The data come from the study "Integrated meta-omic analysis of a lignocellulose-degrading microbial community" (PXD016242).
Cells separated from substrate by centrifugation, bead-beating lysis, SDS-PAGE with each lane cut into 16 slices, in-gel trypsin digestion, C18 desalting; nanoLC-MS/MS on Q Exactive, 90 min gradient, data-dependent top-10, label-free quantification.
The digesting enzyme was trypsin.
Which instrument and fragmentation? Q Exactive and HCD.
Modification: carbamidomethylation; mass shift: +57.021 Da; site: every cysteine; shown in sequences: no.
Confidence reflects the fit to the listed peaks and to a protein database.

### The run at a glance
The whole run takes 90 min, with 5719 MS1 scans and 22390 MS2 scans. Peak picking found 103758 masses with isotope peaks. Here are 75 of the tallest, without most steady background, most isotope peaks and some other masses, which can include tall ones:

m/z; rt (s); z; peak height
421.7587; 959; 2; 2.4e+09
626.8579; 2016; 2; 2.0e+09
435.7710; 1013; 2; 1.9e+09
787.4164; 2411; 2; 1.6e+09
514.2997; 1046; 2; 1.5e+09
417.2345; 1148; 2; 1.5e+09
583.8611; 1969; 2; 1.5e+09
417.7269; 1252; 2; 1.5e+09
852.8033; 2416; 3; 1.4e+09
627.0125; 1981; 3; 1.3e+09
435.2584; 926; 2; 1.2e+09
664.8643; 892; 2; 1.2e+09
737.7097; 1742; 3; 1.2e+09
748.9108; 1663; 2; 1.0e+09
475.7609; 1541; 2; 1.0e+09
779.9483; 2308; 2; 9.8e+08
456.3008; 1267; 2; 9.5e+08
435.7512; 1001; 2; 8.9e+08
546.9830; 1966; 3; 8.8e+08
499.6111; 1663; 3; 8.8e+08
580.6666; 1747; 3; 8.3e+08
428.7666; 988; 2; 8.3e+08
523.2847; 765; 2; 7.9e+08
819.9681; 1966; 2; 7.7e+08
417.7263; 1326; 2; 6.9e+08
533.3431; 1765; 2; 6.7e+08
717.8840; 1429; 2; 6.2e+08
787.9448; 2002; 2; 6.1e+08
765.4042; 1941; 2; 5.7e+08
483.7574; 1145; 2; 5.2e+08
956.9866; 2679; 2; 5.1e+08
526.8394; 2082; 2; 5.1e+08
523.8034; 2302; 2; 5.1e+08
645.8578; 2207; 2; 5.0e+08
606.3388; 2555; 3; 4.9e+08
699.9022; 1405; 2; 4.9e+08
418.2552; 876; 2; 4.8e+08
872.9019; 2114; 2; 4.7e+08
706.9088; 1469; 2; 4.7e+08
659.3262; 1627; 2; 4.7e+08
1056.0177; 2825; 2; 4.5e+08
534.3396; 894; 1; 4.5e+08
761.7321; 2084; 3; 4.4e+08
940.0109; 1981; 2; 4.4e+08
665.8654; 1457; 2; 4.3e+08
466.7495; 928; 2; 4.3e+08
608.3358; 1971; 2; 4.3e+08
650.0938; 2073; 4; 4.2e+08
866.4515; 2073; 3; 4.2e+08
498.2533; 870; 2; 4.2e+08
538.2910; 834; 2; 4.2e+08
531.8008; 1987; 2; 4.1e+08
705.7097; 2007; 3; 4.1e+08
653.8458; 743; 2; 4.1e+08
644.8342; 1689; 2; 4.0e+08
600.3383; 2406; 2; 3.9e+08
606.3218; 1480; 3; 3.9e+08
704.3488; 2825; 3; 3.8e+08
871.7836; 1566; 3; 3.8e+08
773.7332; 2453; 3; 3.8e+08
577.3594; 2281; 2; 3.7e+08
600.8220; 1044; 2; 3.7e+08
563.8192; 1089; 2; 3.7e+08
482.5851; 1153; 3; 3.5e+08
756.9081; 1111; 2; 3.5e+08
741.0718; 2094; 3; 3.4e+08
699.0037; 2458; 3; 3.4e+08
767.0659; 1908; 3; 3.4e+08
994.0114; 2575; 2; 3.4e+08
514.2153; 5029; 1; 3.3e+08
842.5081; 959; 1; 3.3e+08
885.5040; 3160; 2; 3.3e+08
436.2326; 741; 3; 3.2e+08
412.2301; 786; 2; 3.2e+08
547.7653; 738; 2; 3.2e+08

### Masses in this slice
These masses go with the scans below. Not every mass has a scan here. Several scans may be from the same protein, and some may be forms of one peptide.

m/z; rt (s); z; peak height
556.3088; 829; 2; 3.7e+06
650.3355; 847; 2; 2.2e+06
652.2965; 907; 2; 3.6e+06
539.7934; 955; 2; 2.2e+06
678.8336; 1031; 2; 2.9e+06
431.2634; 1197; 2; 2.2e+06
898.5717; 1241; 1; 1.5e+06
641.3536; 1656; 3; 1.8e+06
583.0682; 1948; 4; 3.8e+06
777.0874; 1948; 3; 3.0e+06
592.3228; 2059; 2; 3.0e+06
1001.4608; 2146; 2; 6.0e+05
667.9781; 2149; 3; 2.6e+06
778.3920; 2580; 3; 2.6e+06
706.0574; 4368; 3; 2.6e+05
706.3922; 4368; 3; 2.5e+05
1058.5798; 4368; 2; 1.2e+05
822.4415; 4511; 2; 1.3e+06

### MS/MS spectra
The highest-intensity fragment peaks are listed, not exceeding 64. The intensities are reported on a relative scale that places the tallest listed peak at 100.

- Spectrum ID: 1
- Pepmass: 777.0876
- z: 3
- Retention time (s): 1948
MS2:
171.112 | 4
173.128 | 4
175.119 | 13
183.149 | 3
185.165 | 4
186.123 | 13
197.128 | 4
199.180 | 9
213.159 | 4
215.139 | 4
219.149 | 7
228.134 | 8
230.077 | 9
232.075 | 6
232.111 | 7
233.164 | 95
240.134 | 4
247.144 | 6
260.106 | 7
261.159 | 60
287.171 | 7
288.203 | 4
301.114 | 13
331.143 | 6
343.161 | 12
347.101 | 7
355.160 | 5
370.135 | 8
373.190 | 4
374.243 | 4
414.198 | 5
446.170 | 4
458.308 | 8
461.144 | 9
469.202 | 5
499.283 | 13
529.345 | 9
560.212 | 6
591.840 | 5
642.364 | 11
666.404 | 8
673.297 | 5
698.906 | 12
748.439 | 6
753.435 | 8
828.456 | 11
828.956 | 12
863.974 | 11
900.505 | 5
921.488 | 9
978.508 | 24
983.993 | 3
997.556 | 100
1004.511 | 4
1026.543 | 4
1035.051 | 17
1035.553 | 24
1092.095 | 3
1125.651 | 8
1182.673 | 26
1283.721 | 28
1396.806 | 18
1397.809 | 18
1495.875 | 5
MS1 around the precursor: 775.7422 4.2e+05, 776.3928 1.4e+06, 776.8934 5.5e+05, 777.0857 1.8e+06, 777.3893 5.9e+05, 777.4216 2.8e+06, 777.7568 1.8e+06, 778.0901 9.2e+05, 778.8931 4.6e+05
Rank 1: FLINDACVLTGKPFSHAGIIR - confident
Annotation: y1 at 175.119, y2 at 288.203, y4 at 458.308, y5 at 529.345, y6 at 666.404, y7 at 753.435, y8 at 900.505, y9 at 997.556, y9++ at 499.283, y10 at 1125.651, y11 at 1182.673, y11++ at 591.840, y12 at 1283.721, y12++ at 642.364, y13 at 1396.806, y13++ at 698.906, y14 at 1495.875, y14++ at 748.439, y15++ at 828.456, y16++ at 863.974, y17++ at 921.488, y18++ at 978.508, y19++ at 1035.051, b2 at 261.159, b3 at 374.243, y19-NH3++ at 1026.543, a2 at 233.164, GI internal at 171.112, VL-CO internal at 185.165, GK internal at 186.123, LT-H2O internal at 197.128, VL internal at 213.159, LT internal at 215.139, IN internal at 228.134, ND internal at 230.077, AC internal at 232.075, CV-CO internal at 232.111, CV internal at 260.106, TGK internal at 287.171, NDA internal at 301.114, ACV internal at 331.143, IND internal at 343.161, DAC internal at 347.101, CVL internal at 373.190, INDA internal at 414.198, DACV internal at 446.170, NDAC internal at 461.144, y15++ 13C at 828.956, y19++ 13C at 1035.553, y13 13C at 1397.809

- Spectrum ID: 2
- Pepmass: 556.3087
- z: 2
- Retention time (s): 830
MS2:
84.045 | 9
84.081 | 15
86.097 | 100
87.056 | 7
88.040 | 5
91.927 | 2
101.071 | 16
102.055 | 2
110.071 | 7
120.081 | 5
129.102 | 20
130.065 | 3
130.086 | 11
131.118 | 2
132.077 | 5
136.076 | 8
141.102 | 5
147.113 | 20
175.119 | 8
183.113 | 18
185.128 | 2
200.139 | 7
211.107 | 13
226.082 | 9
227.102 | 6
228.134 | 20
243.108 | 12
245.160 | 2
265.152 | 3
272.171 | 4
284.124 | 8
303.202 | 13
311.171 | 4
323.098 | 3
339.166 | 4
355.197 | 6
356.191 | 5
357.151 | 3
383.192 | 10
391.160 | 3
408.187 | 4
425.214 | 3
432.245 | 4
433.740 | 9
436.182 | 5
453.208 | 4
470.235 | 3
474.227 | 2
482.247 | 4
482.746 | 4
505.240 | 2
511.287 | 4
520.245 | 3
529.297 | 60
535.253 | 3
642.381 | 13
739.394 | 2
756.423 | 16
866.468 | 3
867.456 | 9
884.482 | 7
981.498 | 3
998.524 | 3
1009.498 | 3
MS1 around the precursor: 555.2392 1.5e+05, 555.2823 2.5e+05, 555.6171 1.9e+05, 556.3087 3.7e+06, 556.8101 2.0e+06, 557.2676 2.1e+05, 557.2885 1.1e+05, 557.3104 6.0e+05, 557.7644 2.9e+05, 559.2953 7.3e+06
Rank 1: LNQNLPEGVK - confident
Annotation: y1 at 147.113, y3 at 303.202, y4 at 432.245, y5 at 529.297, y5++ at 265.152, y6 at 642.381, y7 at 756.423, y8 at 884.482, y9 at 998.524, b2 at 228.134, b3 at 356.191, b4 at 470.235, y1-H2O at 129.102, y1-NH3 at 130.086, y5-H2O at 511.287, y7-NH3 at 739.394, y8-H2O at 866.468, y8-NH3 at 867.456, y8-H2O++ at 433.740, y9-NH3 at 981.498, b2-NH3 at 211.107, b3-NH3 at 339.166, b4-NH3 at 453.208, a2 at 200.139, PE internal at 227.102, NQ internal at 243.108, PEG internal at 284.124, NQN internal at 357.151, PEGV internal at 383.192, Imm-E-H2O at 84.045, Imm-K-NH3 at 84.081, Imm-L/I at 86.097, Imm-N at 87.056, Imm-Q at 101.071, Imm-E at 102.055

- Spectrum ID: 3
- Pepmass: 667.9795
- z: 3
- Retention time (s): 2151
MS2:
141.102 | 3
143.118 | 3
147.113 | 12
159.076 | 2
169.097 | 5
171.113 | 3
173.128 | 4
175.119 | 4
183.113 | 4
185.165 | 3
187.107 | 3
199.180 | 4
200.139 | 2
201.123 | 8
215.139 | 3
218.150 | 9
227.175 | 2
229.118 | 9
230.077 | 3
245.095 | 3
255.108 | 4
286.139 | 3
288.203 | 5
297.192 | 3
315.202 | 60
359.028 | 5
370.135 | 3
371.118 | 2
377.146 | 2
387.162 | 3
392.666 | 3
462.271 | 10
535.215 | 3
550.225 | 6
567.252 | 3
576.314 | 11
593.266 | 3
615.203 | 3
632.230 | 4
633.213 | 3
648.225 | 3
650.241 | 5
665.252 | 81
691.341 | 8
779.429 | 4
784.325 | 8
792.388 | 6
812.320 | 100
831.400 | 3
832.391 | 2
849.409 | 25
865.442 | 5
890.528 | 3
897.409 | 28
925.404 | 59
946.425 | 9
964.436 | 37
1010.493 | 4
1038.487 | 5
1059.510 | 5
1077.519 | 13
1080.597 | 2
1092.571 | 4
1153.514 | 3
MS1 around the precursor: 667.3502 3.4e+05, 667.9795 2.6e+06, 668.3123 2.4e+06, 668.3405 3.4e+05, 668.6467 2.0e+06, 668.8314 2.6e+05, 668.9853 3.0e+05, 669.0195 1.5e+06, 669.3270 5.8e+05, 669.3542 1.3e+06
Rank 1: DRDYDFIIDGTDNFPAK - confident
Annotation: y1 at 147.113, y2 at 218.150, y3 at 315.202, y4 at 462.271, y5 at 576.314, y6 at 691.341, y7 at 792.388, y8 at 849.409, y9 at 964.436, y10 at 1077.519, b3 at 387.162, b4 at 550.225, b5 at 665.252, b6 at 812.320, b7 at 925.404, b8 at 1038.487, b9 at 1153.514, y2-H2O at 200.139, y2-NH3 at 201.123, y3-H2O at 297.192, y8-H2O at 831.400, y9-H2O at 946.425, y10-H2O at 1059.510, b2-NH3 at 255.108, b3-NH3 at 370.135, b5-NH3 at 648.225, a6 at 784.325, a7 at 897.409, a8 at 1010.493, PA-CO internal at 141.102, GT internal at 159.076, PA internal at 169.097, II-CO internal at 199.180, II internal at 227.175, ID internal at 229.118, DN internal at 230.077, IDG internal at 286.139, DNF internal at 377.146

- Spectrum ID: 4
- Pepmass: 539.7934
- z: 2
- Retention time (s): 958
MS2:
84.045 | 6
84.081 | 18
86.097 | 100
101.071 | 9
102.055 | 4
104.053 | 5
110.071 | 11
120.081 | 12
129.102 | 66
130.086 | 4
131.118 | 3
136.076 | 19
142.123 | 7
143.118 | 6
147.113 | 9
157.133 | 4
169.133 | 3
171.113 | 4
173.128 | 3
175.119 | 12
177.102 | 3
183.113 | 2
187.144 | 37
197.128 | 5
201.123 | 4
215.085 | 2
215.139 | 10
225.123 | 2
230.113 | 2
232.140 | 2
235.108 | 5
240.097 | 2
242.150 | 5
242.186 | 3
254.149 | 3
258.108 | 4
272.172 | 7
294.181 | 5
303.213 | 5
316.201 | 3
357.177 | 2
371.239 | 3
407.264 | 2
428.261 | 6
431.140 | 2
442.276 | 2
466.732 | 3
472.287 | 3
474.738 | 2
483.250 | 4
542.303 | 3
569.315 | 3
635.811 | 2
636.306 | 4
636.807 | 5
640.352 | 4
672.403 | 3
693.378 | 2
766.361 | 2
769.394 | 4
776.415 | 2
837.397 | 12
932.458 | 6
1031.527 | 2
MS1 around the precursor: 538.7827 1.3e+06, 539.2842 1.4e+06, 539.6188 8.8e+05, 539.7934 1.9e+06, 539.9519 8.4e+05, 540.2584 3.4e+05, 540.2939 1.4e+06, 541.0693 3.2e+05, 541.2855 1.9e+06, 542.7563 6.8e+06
Rank 1: LKAEDDLFK - confident
Annotation: y1 at 147.113, y2 at 294.181, y3 at 407.264, y6 at 766.361, y7 at 837.397, y8++ at 483.250, b2 at 242.186, y1-H2O at 129.102, y1-NH3 at 130.086, y8-NH3++ at 474.738, AEDD internal at 431.140, Imm-E-H2O at 84.045, Imm-K-NH3 at 84.081, Imm-L/I at 86.097, Imm-E at 102.055, Imm-F at 120.081

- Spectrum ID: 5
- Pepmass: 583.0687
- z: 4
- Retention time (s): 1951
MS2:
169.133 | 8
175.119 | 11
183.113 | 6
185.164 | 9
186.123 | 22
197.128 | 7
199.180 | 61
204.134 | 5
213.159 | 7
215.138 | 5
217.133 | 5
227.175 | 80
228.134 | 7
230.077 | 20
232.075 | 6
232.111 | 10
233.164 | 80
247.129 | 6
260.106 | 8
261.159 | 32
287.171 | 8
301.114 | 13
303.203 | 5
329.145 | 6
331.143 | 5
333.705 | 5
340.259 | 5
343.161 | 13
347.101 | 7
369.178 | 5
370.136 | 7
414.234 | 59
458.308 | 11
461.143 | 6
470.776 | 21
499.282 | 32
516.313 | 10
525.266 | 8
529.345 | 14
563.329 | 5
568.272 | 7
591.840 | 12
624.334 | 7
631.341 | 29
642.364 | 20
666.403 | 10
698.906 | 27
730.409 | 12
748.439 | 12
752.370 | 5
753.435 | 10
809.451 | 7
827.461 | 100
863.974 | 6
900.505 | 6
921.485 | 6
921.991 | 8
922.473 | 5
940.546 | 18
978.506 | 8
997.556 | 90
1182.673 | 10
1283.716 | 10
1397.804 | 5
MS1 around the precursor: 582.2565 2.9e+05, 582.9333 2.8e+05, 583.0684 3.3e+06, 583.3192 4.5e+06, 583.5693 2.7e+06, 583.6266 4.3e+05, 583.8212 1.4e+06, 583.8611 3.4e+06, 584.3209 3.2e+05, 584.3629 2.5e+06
Same neutral mass as scan 1, at another charge and at about the same time. Shared peaks include scan 1's y11++, y12, y12++, y13++, y14++, y16++, y17++ and y18++.
Rank 1: FLINDACVLTGKPFSHAGIIR - confident
Annotation: y1 at 175.119, y4 at 458.308, y5 at 529.345, y6 at 666.403, y6++ at 333.705, y7 at 753.435, y8 at 900.505, y9 at 997.556, y9++ at 499.282, y10++ at 563.329, y11 at 1182.673, y11++ at 591.840, y12 at 1283.716, y12++ at 642.364, y13++ at 698.906, y14++ at 748.439, y16++ at 863.974, y17++ at 921.485, y18++ at 978.506, b2 at 261.159, a2 at 233.164, TGK internal at 287.171, NDA internal at 301.114, ACV internal at 331.143, IND internal at 343.161, DAC internal at 347.101, NDAC internal at 461.143, y17++ 13C at 921.991
Apparently also in the isolation window: LLLPVDNVVGK/2 at m/z 583.86, with y2 at 204.134, b2 at 227.175, y3 at 303.203, b3 at 340.259, y5 at 516.313, y6 at 631.341, y7 at 730.409, y8 at 827.461, y9 at 940.546

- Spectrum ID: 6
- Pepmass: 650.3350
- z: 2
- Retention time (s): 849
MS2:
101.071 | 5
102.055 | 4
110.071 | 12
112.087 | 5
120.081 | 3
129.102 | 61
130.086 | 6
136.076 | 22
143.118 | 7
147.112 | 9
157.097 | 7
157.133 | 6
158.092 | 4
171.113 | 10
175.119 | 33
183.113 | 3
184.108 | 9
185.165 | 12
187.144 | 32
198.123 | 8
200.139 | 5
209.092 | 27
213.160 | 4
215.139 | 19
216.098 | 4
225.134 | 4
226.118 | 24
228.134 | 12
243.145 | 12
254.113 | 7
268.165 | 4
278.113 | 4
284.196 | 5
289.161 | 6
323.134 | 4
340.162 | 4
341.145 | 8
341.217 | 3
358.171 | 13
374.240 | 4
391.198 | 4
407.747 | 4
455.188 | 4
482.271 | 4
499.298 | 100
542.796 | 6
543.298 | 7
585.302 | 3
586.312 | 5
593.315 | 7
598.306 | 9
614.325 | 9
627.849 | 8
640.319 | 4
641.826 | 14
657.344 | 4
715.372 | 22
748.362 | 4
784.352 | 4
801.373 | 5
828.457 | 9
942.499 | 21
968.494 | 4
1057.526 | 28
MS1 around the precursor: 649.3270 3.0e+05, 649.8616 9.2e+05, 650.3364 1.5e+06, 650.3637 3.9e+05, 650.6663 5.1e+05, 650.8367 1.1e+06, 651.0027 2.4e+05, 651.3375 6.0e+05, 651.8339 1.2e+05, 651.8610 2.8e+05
Rank 1: NKDNLTDPLGGR - confident
Annotation: y1 at 175.119, y3 at 289.161, y5 at 499.298, y6 at 614.325, y7 at 715.372, y8 at 828.457, y9 at 942.499, y10 at 1057.526, y11++ at 593.315, b2 at 243.145, b3 at 358.171, b5 at 585.302, b7 at 801.373, y1-NH3 at 158.092, y5-NH3 at 482.271, b2-H2O at 225.134, b2-NH3 at 226.118, b3-H2O at 340.162, b3-NH3 at 341.145, b4-NH3 at 455.188, b7-NH3 at 784.352, precursor-NH3++ at 641.826, LG-CO internal at 143.118, LG internal at 171.113, LT-CO internal at 187.144, NL-CO internal at 200.139, LT internal at 215.139, NL internal at 228.134, PLG internal at 268.165, Imm-R-NH3 at 112.087

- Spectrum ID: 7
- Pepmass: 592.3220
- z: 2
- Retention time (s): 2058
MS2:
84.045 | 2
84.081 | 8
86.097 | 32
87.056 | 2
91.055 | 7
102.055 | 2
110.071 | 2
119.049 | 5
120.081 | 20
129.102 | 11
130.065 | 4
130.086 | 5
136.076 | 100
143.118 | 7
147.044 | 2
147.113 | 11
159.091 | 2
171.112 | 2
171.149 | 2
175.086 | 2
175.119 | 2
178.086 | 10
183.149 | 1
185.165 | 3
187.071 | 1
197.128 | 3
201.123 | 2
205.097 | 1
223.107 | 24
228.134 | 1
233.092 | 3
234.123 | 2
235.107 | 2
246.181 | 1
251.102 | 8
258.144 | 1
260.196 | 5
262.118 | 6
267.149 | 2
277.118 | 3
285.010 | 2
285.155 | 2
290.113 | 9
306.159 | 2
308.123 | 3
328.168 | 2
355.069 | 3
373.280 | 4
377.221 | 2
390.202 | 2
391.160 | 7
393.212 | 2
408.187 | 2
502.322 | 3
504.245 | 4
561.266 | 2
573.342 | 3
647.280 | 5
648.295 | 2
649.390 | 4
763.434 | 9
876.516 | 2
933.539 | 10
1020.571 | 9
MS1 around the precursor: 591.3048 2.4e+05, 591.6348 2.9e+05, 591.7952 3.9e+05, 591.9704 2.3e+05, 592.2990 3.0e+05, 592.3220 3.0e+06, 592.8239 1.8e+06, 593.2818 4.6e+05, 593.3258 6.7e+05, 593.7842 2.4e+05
Rank 1: YSGINFEILK - confident
Annotation: y1 at 147.113, y2 at 260.196, y3 at 373.280, y4 at 502.322, y5 at 649.390, y6 at 763.434, y7 at 876.516, y8 at 933.539, y9 at 1020.571, b2 at 251.102, b3 at 308.123, y1-H2O at 129.102, y1-NH3 at 130.086, b2-H2O at 233.092, b3-H2O at 290.113, a2 at 223.107, GI-CO internal at 143.118, GI internal at 171.112, IN internal at 228.134, NF-CO internal at 234.123, SGI internal at 258.144, NF internal at 262.118, FE internal at 277.118, GIN internal at 285.155, FEI internal at 390.202, NFE internal at 391.160, INFE internal at 504.245, Imm-E-H2O at 84.045, Imm-K-NH3 at 84.081, Imm-L/I at 86.097, Imm-N at 87.056, Imm-E at 102.055, Imm-F at 120.081, Imm-Y at 136.076

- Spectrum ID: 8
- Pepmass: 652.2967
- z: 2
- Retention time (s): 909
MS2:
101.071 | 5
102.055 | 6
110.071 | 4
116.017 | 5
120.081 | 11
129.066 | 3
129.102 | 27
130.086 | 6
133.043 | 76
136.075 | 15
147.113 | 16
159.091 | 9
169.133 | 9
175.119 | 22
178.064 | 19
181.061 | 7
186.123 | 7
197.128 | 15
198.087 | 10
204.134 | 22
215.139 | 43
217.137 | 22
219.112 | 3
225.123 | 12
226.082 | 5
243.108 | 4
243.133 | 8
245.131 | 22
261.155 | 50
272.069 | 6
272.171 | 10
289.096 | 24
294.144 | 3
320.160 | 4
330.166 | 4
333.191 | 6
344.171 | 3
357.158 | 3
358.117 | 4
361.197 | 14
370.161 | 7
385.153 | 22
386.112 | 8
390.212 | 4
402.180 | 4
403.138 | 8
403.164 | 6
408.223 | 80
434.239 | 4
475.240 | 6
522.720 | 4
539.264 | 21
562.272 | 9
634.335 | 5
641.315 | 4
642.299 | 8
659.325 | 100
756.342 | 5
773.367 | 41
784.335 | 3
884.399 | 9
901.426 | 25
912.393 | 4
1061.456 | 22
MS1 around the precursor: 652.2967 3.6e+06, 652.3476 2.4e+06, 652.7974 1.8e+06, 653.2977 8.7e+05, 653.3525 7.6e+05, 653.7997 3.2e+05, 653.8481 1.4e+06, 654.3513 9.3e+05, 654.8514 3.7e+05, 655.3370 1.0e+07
Rank 1: ELCQNPSNWR - confident
Annotation: y1 at 175.119, y2 at 361.197, y3 at 475.240, y4 at 562.272, y5 at 659.325, y5++ at 330.166, y6 at 773.367, y7 at 901.426, y8 at 1061.456, b2 at 243.133, b3 at 403.164, y2-NH3 at 344.171, y5-H2O at 641.315, y5-NH3 at 642.299, y6-NH3 at 756.342, y7-NH3 at 884.399, y8-NH3++ at 522.720, b2-H2O at 225.123, b3-H2O at 385.153, a1 at 102.055, a2 at 215.139, LCQ internal at 402.180, CQN internal at 403.138, Imm-Q at 101.071, Imm-C(cam) at 133.043, Imm-W at 159.091

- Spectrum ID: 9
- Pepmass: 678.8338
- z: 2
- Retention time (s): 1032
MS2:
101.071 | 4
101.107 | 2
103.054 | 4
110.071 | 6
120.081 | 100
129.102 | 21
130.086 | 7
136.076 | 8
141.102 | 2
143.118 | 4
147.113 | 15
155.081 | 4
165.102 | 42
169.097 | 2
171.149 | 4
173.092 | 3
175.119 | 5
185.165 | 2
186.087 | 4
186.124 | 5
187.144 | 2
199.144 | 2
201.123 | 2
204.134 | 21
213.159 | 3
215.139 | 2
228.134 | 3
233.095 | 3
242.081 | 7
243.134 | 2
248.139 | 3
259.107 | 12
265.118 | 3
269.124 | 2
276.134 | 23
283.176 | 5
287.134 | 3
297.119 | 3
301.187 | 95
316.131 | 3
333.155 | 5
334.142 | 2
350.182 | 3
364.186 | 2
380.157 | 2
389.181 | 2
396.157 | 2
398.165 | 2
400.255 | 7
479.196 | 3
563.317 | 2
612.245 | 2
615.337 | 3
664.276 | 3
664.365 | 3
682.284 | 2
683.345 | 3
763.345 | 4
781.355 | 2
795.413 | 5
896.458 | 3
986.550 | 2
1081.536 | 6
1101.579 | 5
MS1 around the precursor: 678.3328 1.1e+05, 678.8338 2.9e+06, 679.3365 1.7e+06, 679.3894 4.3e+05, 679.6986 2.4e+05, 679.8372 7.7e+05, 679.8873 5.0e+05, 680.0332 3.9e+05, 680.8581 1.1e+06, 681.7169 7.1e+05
Rank 1: FQGQTMTYVPGK - confident
Annotation: y1 at 147.113, y2 at 204.134, y3 at 301.187, y4 at 400.255, y5 at 563.317, y6 at 664.365, y7 at 795.413, y8 at 896.458, y10 at 1081.536, b2 at 276.134, b3 at 333.155, y1-H2O at 129.102, y1-NH3 at 130.086, y2-H2O at 186.124, y3-H2O at 283.176, b2-NH3 at 259.107, b3-NH3 at 316.131, a2 at 248.139, PG internal at 155.081, QG internal at 186.087, TM internal at 233.095, TY internal at 265.118, GQT-H2O internal at 269.124, GQT internal at 287.134, TMT internal at 334.142, TYV internal at 364.186, MTY internal at 396.157, Imm-Q at 101.071, Imm-K at 101.107, Imm-F at 120.081, Imm-Y at 136.076

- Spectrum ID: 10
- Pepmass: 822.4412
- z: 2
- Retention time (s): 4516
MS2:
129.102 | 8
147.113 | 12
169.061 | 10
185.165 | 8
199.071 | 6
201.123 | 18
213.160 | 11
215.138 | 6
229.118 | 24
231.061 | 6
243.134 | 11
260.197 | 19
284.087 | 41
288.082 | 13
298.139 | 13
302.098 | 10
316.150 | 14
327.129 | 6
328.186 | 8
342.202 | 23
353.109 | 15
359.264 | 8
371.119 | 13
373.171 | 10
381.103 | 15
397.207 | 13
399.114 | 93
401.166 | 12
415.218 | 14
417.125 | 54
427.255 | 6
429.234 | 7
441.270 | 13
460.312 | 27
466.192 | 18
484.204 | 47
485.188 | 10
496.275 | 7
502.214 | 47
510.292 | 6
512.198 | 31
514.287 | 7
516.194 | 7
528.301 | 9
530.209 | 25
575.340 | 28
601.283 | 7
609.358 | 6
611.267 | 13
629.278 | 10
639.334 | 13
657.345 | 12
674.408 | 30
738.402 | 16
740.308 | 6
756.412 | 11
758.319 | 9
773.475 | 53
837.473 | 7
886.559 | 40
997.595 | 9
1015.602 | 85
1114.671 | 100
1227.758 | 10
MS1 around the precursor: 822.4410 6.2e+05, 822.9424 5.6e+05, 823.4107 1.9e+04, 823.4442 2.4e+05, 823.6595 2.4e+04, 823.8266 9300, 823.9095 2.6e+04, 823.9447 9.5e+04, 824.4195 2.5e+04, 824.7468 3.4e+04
Rank 1: no peptide assigned

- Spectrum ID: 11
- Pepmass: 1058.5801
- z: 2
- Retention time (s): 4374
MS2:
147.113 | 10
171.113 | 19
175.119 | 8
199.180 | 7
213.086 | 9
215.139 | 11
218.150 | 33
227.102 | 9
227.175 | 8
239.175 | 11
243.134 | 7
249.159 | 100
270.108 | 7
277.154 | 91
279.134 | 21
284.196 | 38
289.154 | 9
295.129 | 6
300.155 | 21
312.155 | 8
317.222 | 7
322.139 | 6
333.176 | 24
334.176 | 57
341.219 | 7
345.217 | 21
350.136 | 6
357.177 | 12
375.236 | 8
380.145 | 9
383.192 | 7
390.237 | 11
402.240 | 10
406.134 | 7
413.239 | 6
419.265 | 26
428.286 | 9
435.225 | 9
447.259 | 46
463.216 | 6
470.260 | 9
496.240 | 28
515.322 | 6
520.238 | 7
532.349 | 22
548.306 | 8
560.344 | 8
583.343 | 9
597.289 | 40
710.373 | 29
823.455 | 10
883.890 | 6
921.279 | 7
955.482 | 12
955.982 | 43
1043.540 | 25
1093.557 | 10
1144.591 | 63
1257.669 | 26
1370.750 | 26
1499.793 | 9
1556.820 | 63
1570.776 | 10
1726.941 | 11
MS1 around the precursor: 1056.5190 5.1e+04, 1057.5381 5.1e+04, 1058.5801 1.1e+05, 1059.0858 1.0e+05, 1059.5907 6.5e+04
Rank 1: YLLGIGELLTGYILTYDAK - confident
Annotation: y1 at 147.113, y2 at 218.150, y3 at 333.176, y4 at 496.240, y5 at 597.289, y6 at 710.373, y7 at 823.455, y9 at 1043.540, y10 at 1144.591, y11 at 1257.669, y12 at 1370.750, y13 at 1499.793, y14 at 1556.820, b2 at 277.154, b3 at 390.237, b4 at 447.259, b5 at 560.344, a2 at 249.159, a4 at 419.265, a5 at 532.349, LG internal at 171.113, LL-CO internal at 199.180, LT internal at 215.139, LL internal at 227.175, EL internal at 243.134, LLG internal at 284.196, IGE internal at 300.155, TGY internal at 322.139, GYI internal at 334.176, LGIG internal at 341.219, YDA internal at 350.136, GIGE internal at 357.177, TYD internal at 380.145, IGEL internal at 413.239, LTGY internal at 435.225

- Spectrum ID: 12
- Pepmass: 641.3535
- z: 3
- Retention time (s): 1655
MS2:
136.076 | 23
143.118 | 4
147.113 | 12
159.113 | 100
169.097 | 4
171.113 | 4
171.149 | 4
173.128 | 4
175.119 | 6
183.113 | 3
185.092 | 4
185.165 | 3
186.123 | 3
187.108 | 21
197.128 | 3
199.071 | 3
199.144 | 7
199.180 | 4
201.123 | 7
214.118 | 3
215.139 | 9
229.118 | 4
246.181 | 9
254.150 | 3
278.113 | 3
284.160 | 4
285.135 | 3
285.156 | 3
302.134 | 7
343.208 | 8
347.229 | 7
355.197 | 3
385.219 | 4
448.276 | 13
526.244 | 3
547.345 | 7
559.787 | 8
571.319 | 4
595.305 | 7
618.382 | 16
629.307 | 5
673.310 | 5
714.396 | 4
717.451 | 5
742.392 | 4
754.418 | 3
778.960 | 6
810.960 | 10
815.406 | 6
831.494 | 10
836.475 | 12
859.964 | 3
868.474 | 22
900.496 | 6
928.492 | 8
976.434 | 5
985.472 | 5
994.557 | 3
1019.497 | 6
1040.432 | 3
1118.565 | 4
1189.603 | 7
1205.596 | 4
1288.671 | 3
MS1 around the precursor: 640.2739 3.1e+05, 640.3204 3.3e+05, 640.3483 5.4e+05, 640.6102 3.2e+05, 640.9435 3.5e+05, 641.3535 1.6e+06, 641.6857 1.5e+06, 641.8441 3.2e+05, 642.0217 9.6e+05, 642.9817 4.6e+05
Rank 1: SVDIRPM[Oxidation]IYNVAVTTVK - confident
Annotation: y1 at 147.113, y2 at 246.181, y3 at 347.229, y4 at 448.276, y5 at 547.345, y6 at 618.382, y7 at 717.451, y8 at 831.494, y9 at 994.557, y13++ at 754.418, y14++ at 810.960, y15++ at 868.474, b2 at 187.108, b3 at 302.134, b5 at 571.319, b7 at 815.406, b8 at 928.492, b10 at 1205.596, y14-CH4SO++ at 778.960, y15-CH4SO++ at 836.475, y15-NH3++ at 859.964, b2-H2O at 169.097, a2 at 159.113, a8 at 900.496, VA-CO internal at 143.118, VA internal at 171.113, VT-CO internal at 173.128, VT-H2O internal at 183.113, NV-CO internal at 186.123, VT internal at 201.123, NV internal at 214.118, DI internal at 229.118, YN internal at 278.113, NVA internal at 285.156, DIR internal at 385.219, Imm-Y at 136.076

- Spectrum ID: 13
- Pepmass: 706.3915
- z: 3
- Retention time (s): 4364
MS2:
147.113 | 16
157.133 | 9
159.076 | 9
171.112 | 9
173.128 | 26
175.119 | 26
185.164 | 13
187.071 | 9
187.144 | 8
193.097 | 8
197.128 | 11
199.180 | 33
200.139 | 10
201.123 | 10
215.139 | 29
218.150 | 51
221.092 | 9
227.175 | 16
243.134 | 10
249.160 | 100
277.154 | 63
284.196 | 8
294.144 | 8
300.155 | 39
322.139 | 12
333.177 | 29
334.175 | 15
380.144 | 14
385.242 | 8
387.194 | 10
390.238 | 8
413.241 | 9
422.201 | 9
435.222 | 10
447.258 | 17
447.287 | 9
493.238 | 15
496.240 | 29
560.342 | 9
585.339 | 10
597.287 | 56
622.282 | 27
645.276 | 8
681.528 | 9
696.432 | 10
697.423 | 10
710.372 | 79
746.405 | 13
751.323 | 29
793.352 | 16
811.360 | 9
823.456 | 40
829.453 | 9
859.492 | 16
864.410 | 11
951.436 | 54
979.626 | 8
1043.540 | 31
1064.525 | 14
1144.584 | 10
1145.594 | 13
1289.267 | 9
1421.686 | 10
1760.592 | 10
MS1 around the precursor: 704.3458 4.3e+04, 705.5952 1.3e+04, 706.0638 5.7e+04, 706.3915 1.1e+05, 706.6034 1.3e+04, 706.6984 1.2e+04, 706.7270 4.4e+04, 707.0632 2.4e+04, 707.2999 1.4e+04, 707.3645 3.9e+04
Rank 1: YLLGIGELLTGYILTYDAK selected as M+1 - confident
Annotation: y1 at 147.113, y2 at 218.150, y3 at 333.177, y4 at 496.240, y5 at 597.287, y6 at 710.372, y7 at 823.456, y9 at 1043.540, y10 at 1144.584, b2 at 277.154, b3 at 390.238, b4 at 447.258, b5 at 560.342, b7 at 746.405, b8 at 859.492, y2-H2O at 200.139, y2-NH3 at 201.123, a2 at 249.160, TG internal at 159.076, LG internal at 171.112, GE internal at 187.071, LT-CO internal at 187.144, GY-CO internal at 193.097, LT-H2O internal at 197.128, LL-CO internal at 199.180, LT internal at 215.139, GY internal at 221.092, LL internal at 227.175, EL internal at 243.134, LLG internal at 284.196, IGE internal at 300.155, TGY internal at 322.139, GYI internal at 334.175, TYD internal at 380.144, LLTG internal at 385.242, IGEL internal at 413.241, LTGY internal at 435.222, y10 13C at 1145.594

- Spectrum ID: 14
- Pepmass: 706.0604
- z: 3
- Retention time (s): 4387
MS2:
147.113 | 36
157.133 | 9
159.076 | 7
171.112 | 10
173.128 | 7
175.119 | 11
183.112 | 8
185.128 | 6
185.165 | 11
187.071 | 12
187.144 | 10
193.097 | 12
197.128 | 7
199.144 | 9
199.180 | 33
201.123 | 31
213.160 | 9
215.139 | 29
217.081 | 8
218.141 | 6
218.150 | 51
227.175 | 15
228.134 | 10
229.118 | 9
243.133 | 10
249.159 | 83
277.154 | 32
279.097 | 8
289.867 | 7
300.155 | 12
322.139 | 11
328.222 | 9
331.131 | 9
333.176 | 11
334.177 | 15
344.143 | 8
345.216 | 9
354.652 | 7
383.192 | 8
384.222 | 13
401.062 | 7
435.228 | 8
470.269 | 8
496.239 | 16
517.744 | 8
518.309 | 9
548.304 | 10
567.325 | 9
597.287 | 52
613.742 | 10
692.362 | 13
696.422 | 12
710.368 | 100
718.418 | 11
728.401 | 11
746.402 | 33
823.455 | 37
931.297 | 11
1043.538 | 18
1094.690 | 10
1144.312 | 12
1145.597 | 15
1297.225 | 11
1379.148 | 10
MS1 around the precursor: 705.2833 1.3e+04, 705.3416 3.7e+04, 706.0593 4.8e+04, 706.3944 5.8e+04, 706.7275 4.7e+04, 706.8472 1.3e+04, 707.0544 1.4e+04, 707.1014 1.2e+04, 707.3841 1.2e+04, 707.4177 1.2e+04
The same neutral mass as scan 11, at another charge and at about the same time. The peaks in common include that scan's y1, y2, y3, y4, y5, y6, y7 and y9.
Rank 1: YLLGIGELLTGYILTYDAK - confident
Annotation: y1 at 147.113, y2 at 218.150, y3 at 333.176, y4 at 496.239, y5 at 597.287, y6 at 710.368, y7 at 823.455, y9 at 1043.538, b2 at 277.154, b7 at 746.402, y2-NH3 at 201.123, y6-H2O at 692.362, b7-H2O at 728.401, a2 at 249.159, TG internal at 159.076, LG internal at 171.112, GE internal at 187.071, LT-CO internal at 187.144, LT-H2O internal at 197.128, LL-CO internal at 199.180, LT internal at 215.139, LL internal at 227.175, GIG internal at 228.134, EL internal at 243.133, YD internal at 279.097, IGE internal at 300.155, TGY internal at 322.139, LLT internal at 328.222, GYI internal at 334.177

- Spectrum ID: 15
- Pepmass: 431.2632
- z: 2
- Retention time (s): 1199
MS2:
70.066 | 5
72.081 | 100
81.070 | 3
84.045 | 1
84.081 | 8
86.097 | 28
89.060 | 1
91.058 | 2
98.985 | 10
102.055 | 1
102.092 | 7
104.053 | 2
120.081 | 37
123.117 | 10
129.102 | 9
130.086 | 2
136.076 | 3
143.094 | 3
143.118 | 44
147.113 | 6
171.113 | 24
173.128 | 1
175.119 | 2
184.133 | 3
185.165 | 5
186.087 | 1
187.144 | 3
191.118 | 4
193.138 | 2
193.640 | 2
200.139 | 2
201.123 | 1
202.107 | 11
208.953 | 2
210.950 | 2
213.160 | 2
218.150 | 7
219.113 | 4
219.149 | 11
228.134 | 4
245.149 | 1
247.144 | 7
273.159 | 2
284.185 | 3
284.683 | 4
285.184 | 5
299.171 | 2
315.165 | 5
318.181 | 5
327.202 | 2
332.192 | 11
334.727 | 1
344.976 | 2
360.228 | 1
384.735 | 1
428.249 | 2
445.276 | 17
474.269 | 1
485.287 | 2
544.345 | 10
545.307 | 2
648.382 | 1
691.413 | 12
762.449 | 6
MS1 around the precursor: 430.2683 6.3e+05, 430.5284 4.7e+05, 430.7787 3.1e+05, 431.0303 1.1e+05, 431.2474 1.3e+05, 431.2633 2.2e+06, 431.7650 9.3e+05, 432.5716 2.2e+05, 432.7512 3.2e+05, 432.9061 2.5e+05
Rank 1: VAFVLNAK - confident
Annotation: y1 at 147.113, y2 at 218.150, y3 at 332.192, y4 at 445.276, y5 at 544.345, y6 at 691.413, y7 at 762.449, b2 at 171.113, b3 at 318.181, y1-H2O at 129.102, y1-NH3 at 130.086, y2-H2O at 200.139, y2-NH3 at 201.123, y3-NH3 at 315.165, y4-NH3 at 428.249, a2 at 143.118, VL-CO internal at 185.165, NA internal at 186.087, AF-CO internal at 191.118, VL internal at 213.160, AF internal at 219.113, FV-CO internal at 219.149, LN internal at 228.134, FV internal at 247.144, LNA internal at 299.171, VLN internal at 327.202, FVL internal at 360.228, FVLN internal at 474.269, Imm-V at 72.081, Imm-K-NH3 at 84.081, Imm-L/I at 86.097, Imm-F at 120.081

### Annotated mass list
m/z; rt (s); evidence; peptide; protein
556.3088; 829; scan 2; LNQNLPEGVK; DUF2344 domain-containing protein (A3DBR9)
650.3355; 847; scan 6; NKDNLTDPLGGR; DUF2344 domain-containing protein (A3DBR9)
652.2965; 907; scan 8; ELCQNPSNWR; carA
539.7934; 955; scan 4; LKAEDDLFK; DUF2344 domain-containing protein (A3DBR9)
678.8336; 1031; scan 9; FQGQTMTYVPGK; UBA/THIF-type NAD/FAD binding protein (A3DIG2)
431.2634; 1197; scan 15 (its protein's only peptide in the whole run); VAFVLNAK; cfbD (rests on one peptide)
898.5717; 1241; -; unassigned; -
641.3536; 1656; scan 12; SVDIRPM[Oxidation]IYNVAVTTVK; DUF2344 domain-containing protein (A3DBR9)
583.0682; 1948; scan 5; FLINDACVLTGKPFSHAGIIR; UBA/THIF-type NAD/FAD binding protein (A3DIG2)
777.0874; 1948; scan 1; FLINDACVLTGKPFSHAGIIR; UBA/THIF-type NAD/FAD binding protein (A3DIG2)
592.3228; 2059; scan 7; YSGINFEILK; DUF2344 domain-containing protein (A3DBR9)
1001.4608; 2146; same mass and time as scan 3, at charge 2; DRDYDFIIDGTDNFPAK; UBA/THIF-type NAD/FAD binding protein (A3DIG2)
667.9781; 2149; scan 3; DRDYDFIIDGTDNFPAK; UBA/THIF-type NAD/FAD binding protein (A3DIG2)
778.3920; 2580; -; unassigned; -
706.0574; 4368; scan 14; YLLGIGELLTGYILTYDAK; UBA/THIF-type NAD/FAD binding protein (A3DIG2)
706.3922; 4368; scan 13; YLLGIGELLTGYILTYDAK selected as M+1; UBA/THIF-type NAD/FAD binding protein (A3DIG2)
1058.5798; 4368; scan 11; YLLGIGELLTGYILTYDAK; UBA/THIF-type NAD/FAD binding protein (A3DIG2)
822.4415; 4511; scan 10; unassigned; -

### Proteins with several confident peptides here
- Scans 1, 3, 5, 9, 11, 13 and 14: 4 peptides of UBA/THIF-type NAD/FAD binding protein (Cthe_2539, A3DIG2, Acetivibrio thermocellus). These scans cover residues 120-169 and 213-231 of its 270 residues.
- Scans 2, 4, 6, 7 and 12: 5 peptides of DUF2344 domain-containing protein (Cthe_0157, A3DBR9, Acetivibrio thermocellus). These scans cover residues 84-93, 155-171, 202-210, 244-253 and 263-274 of its 279 residues.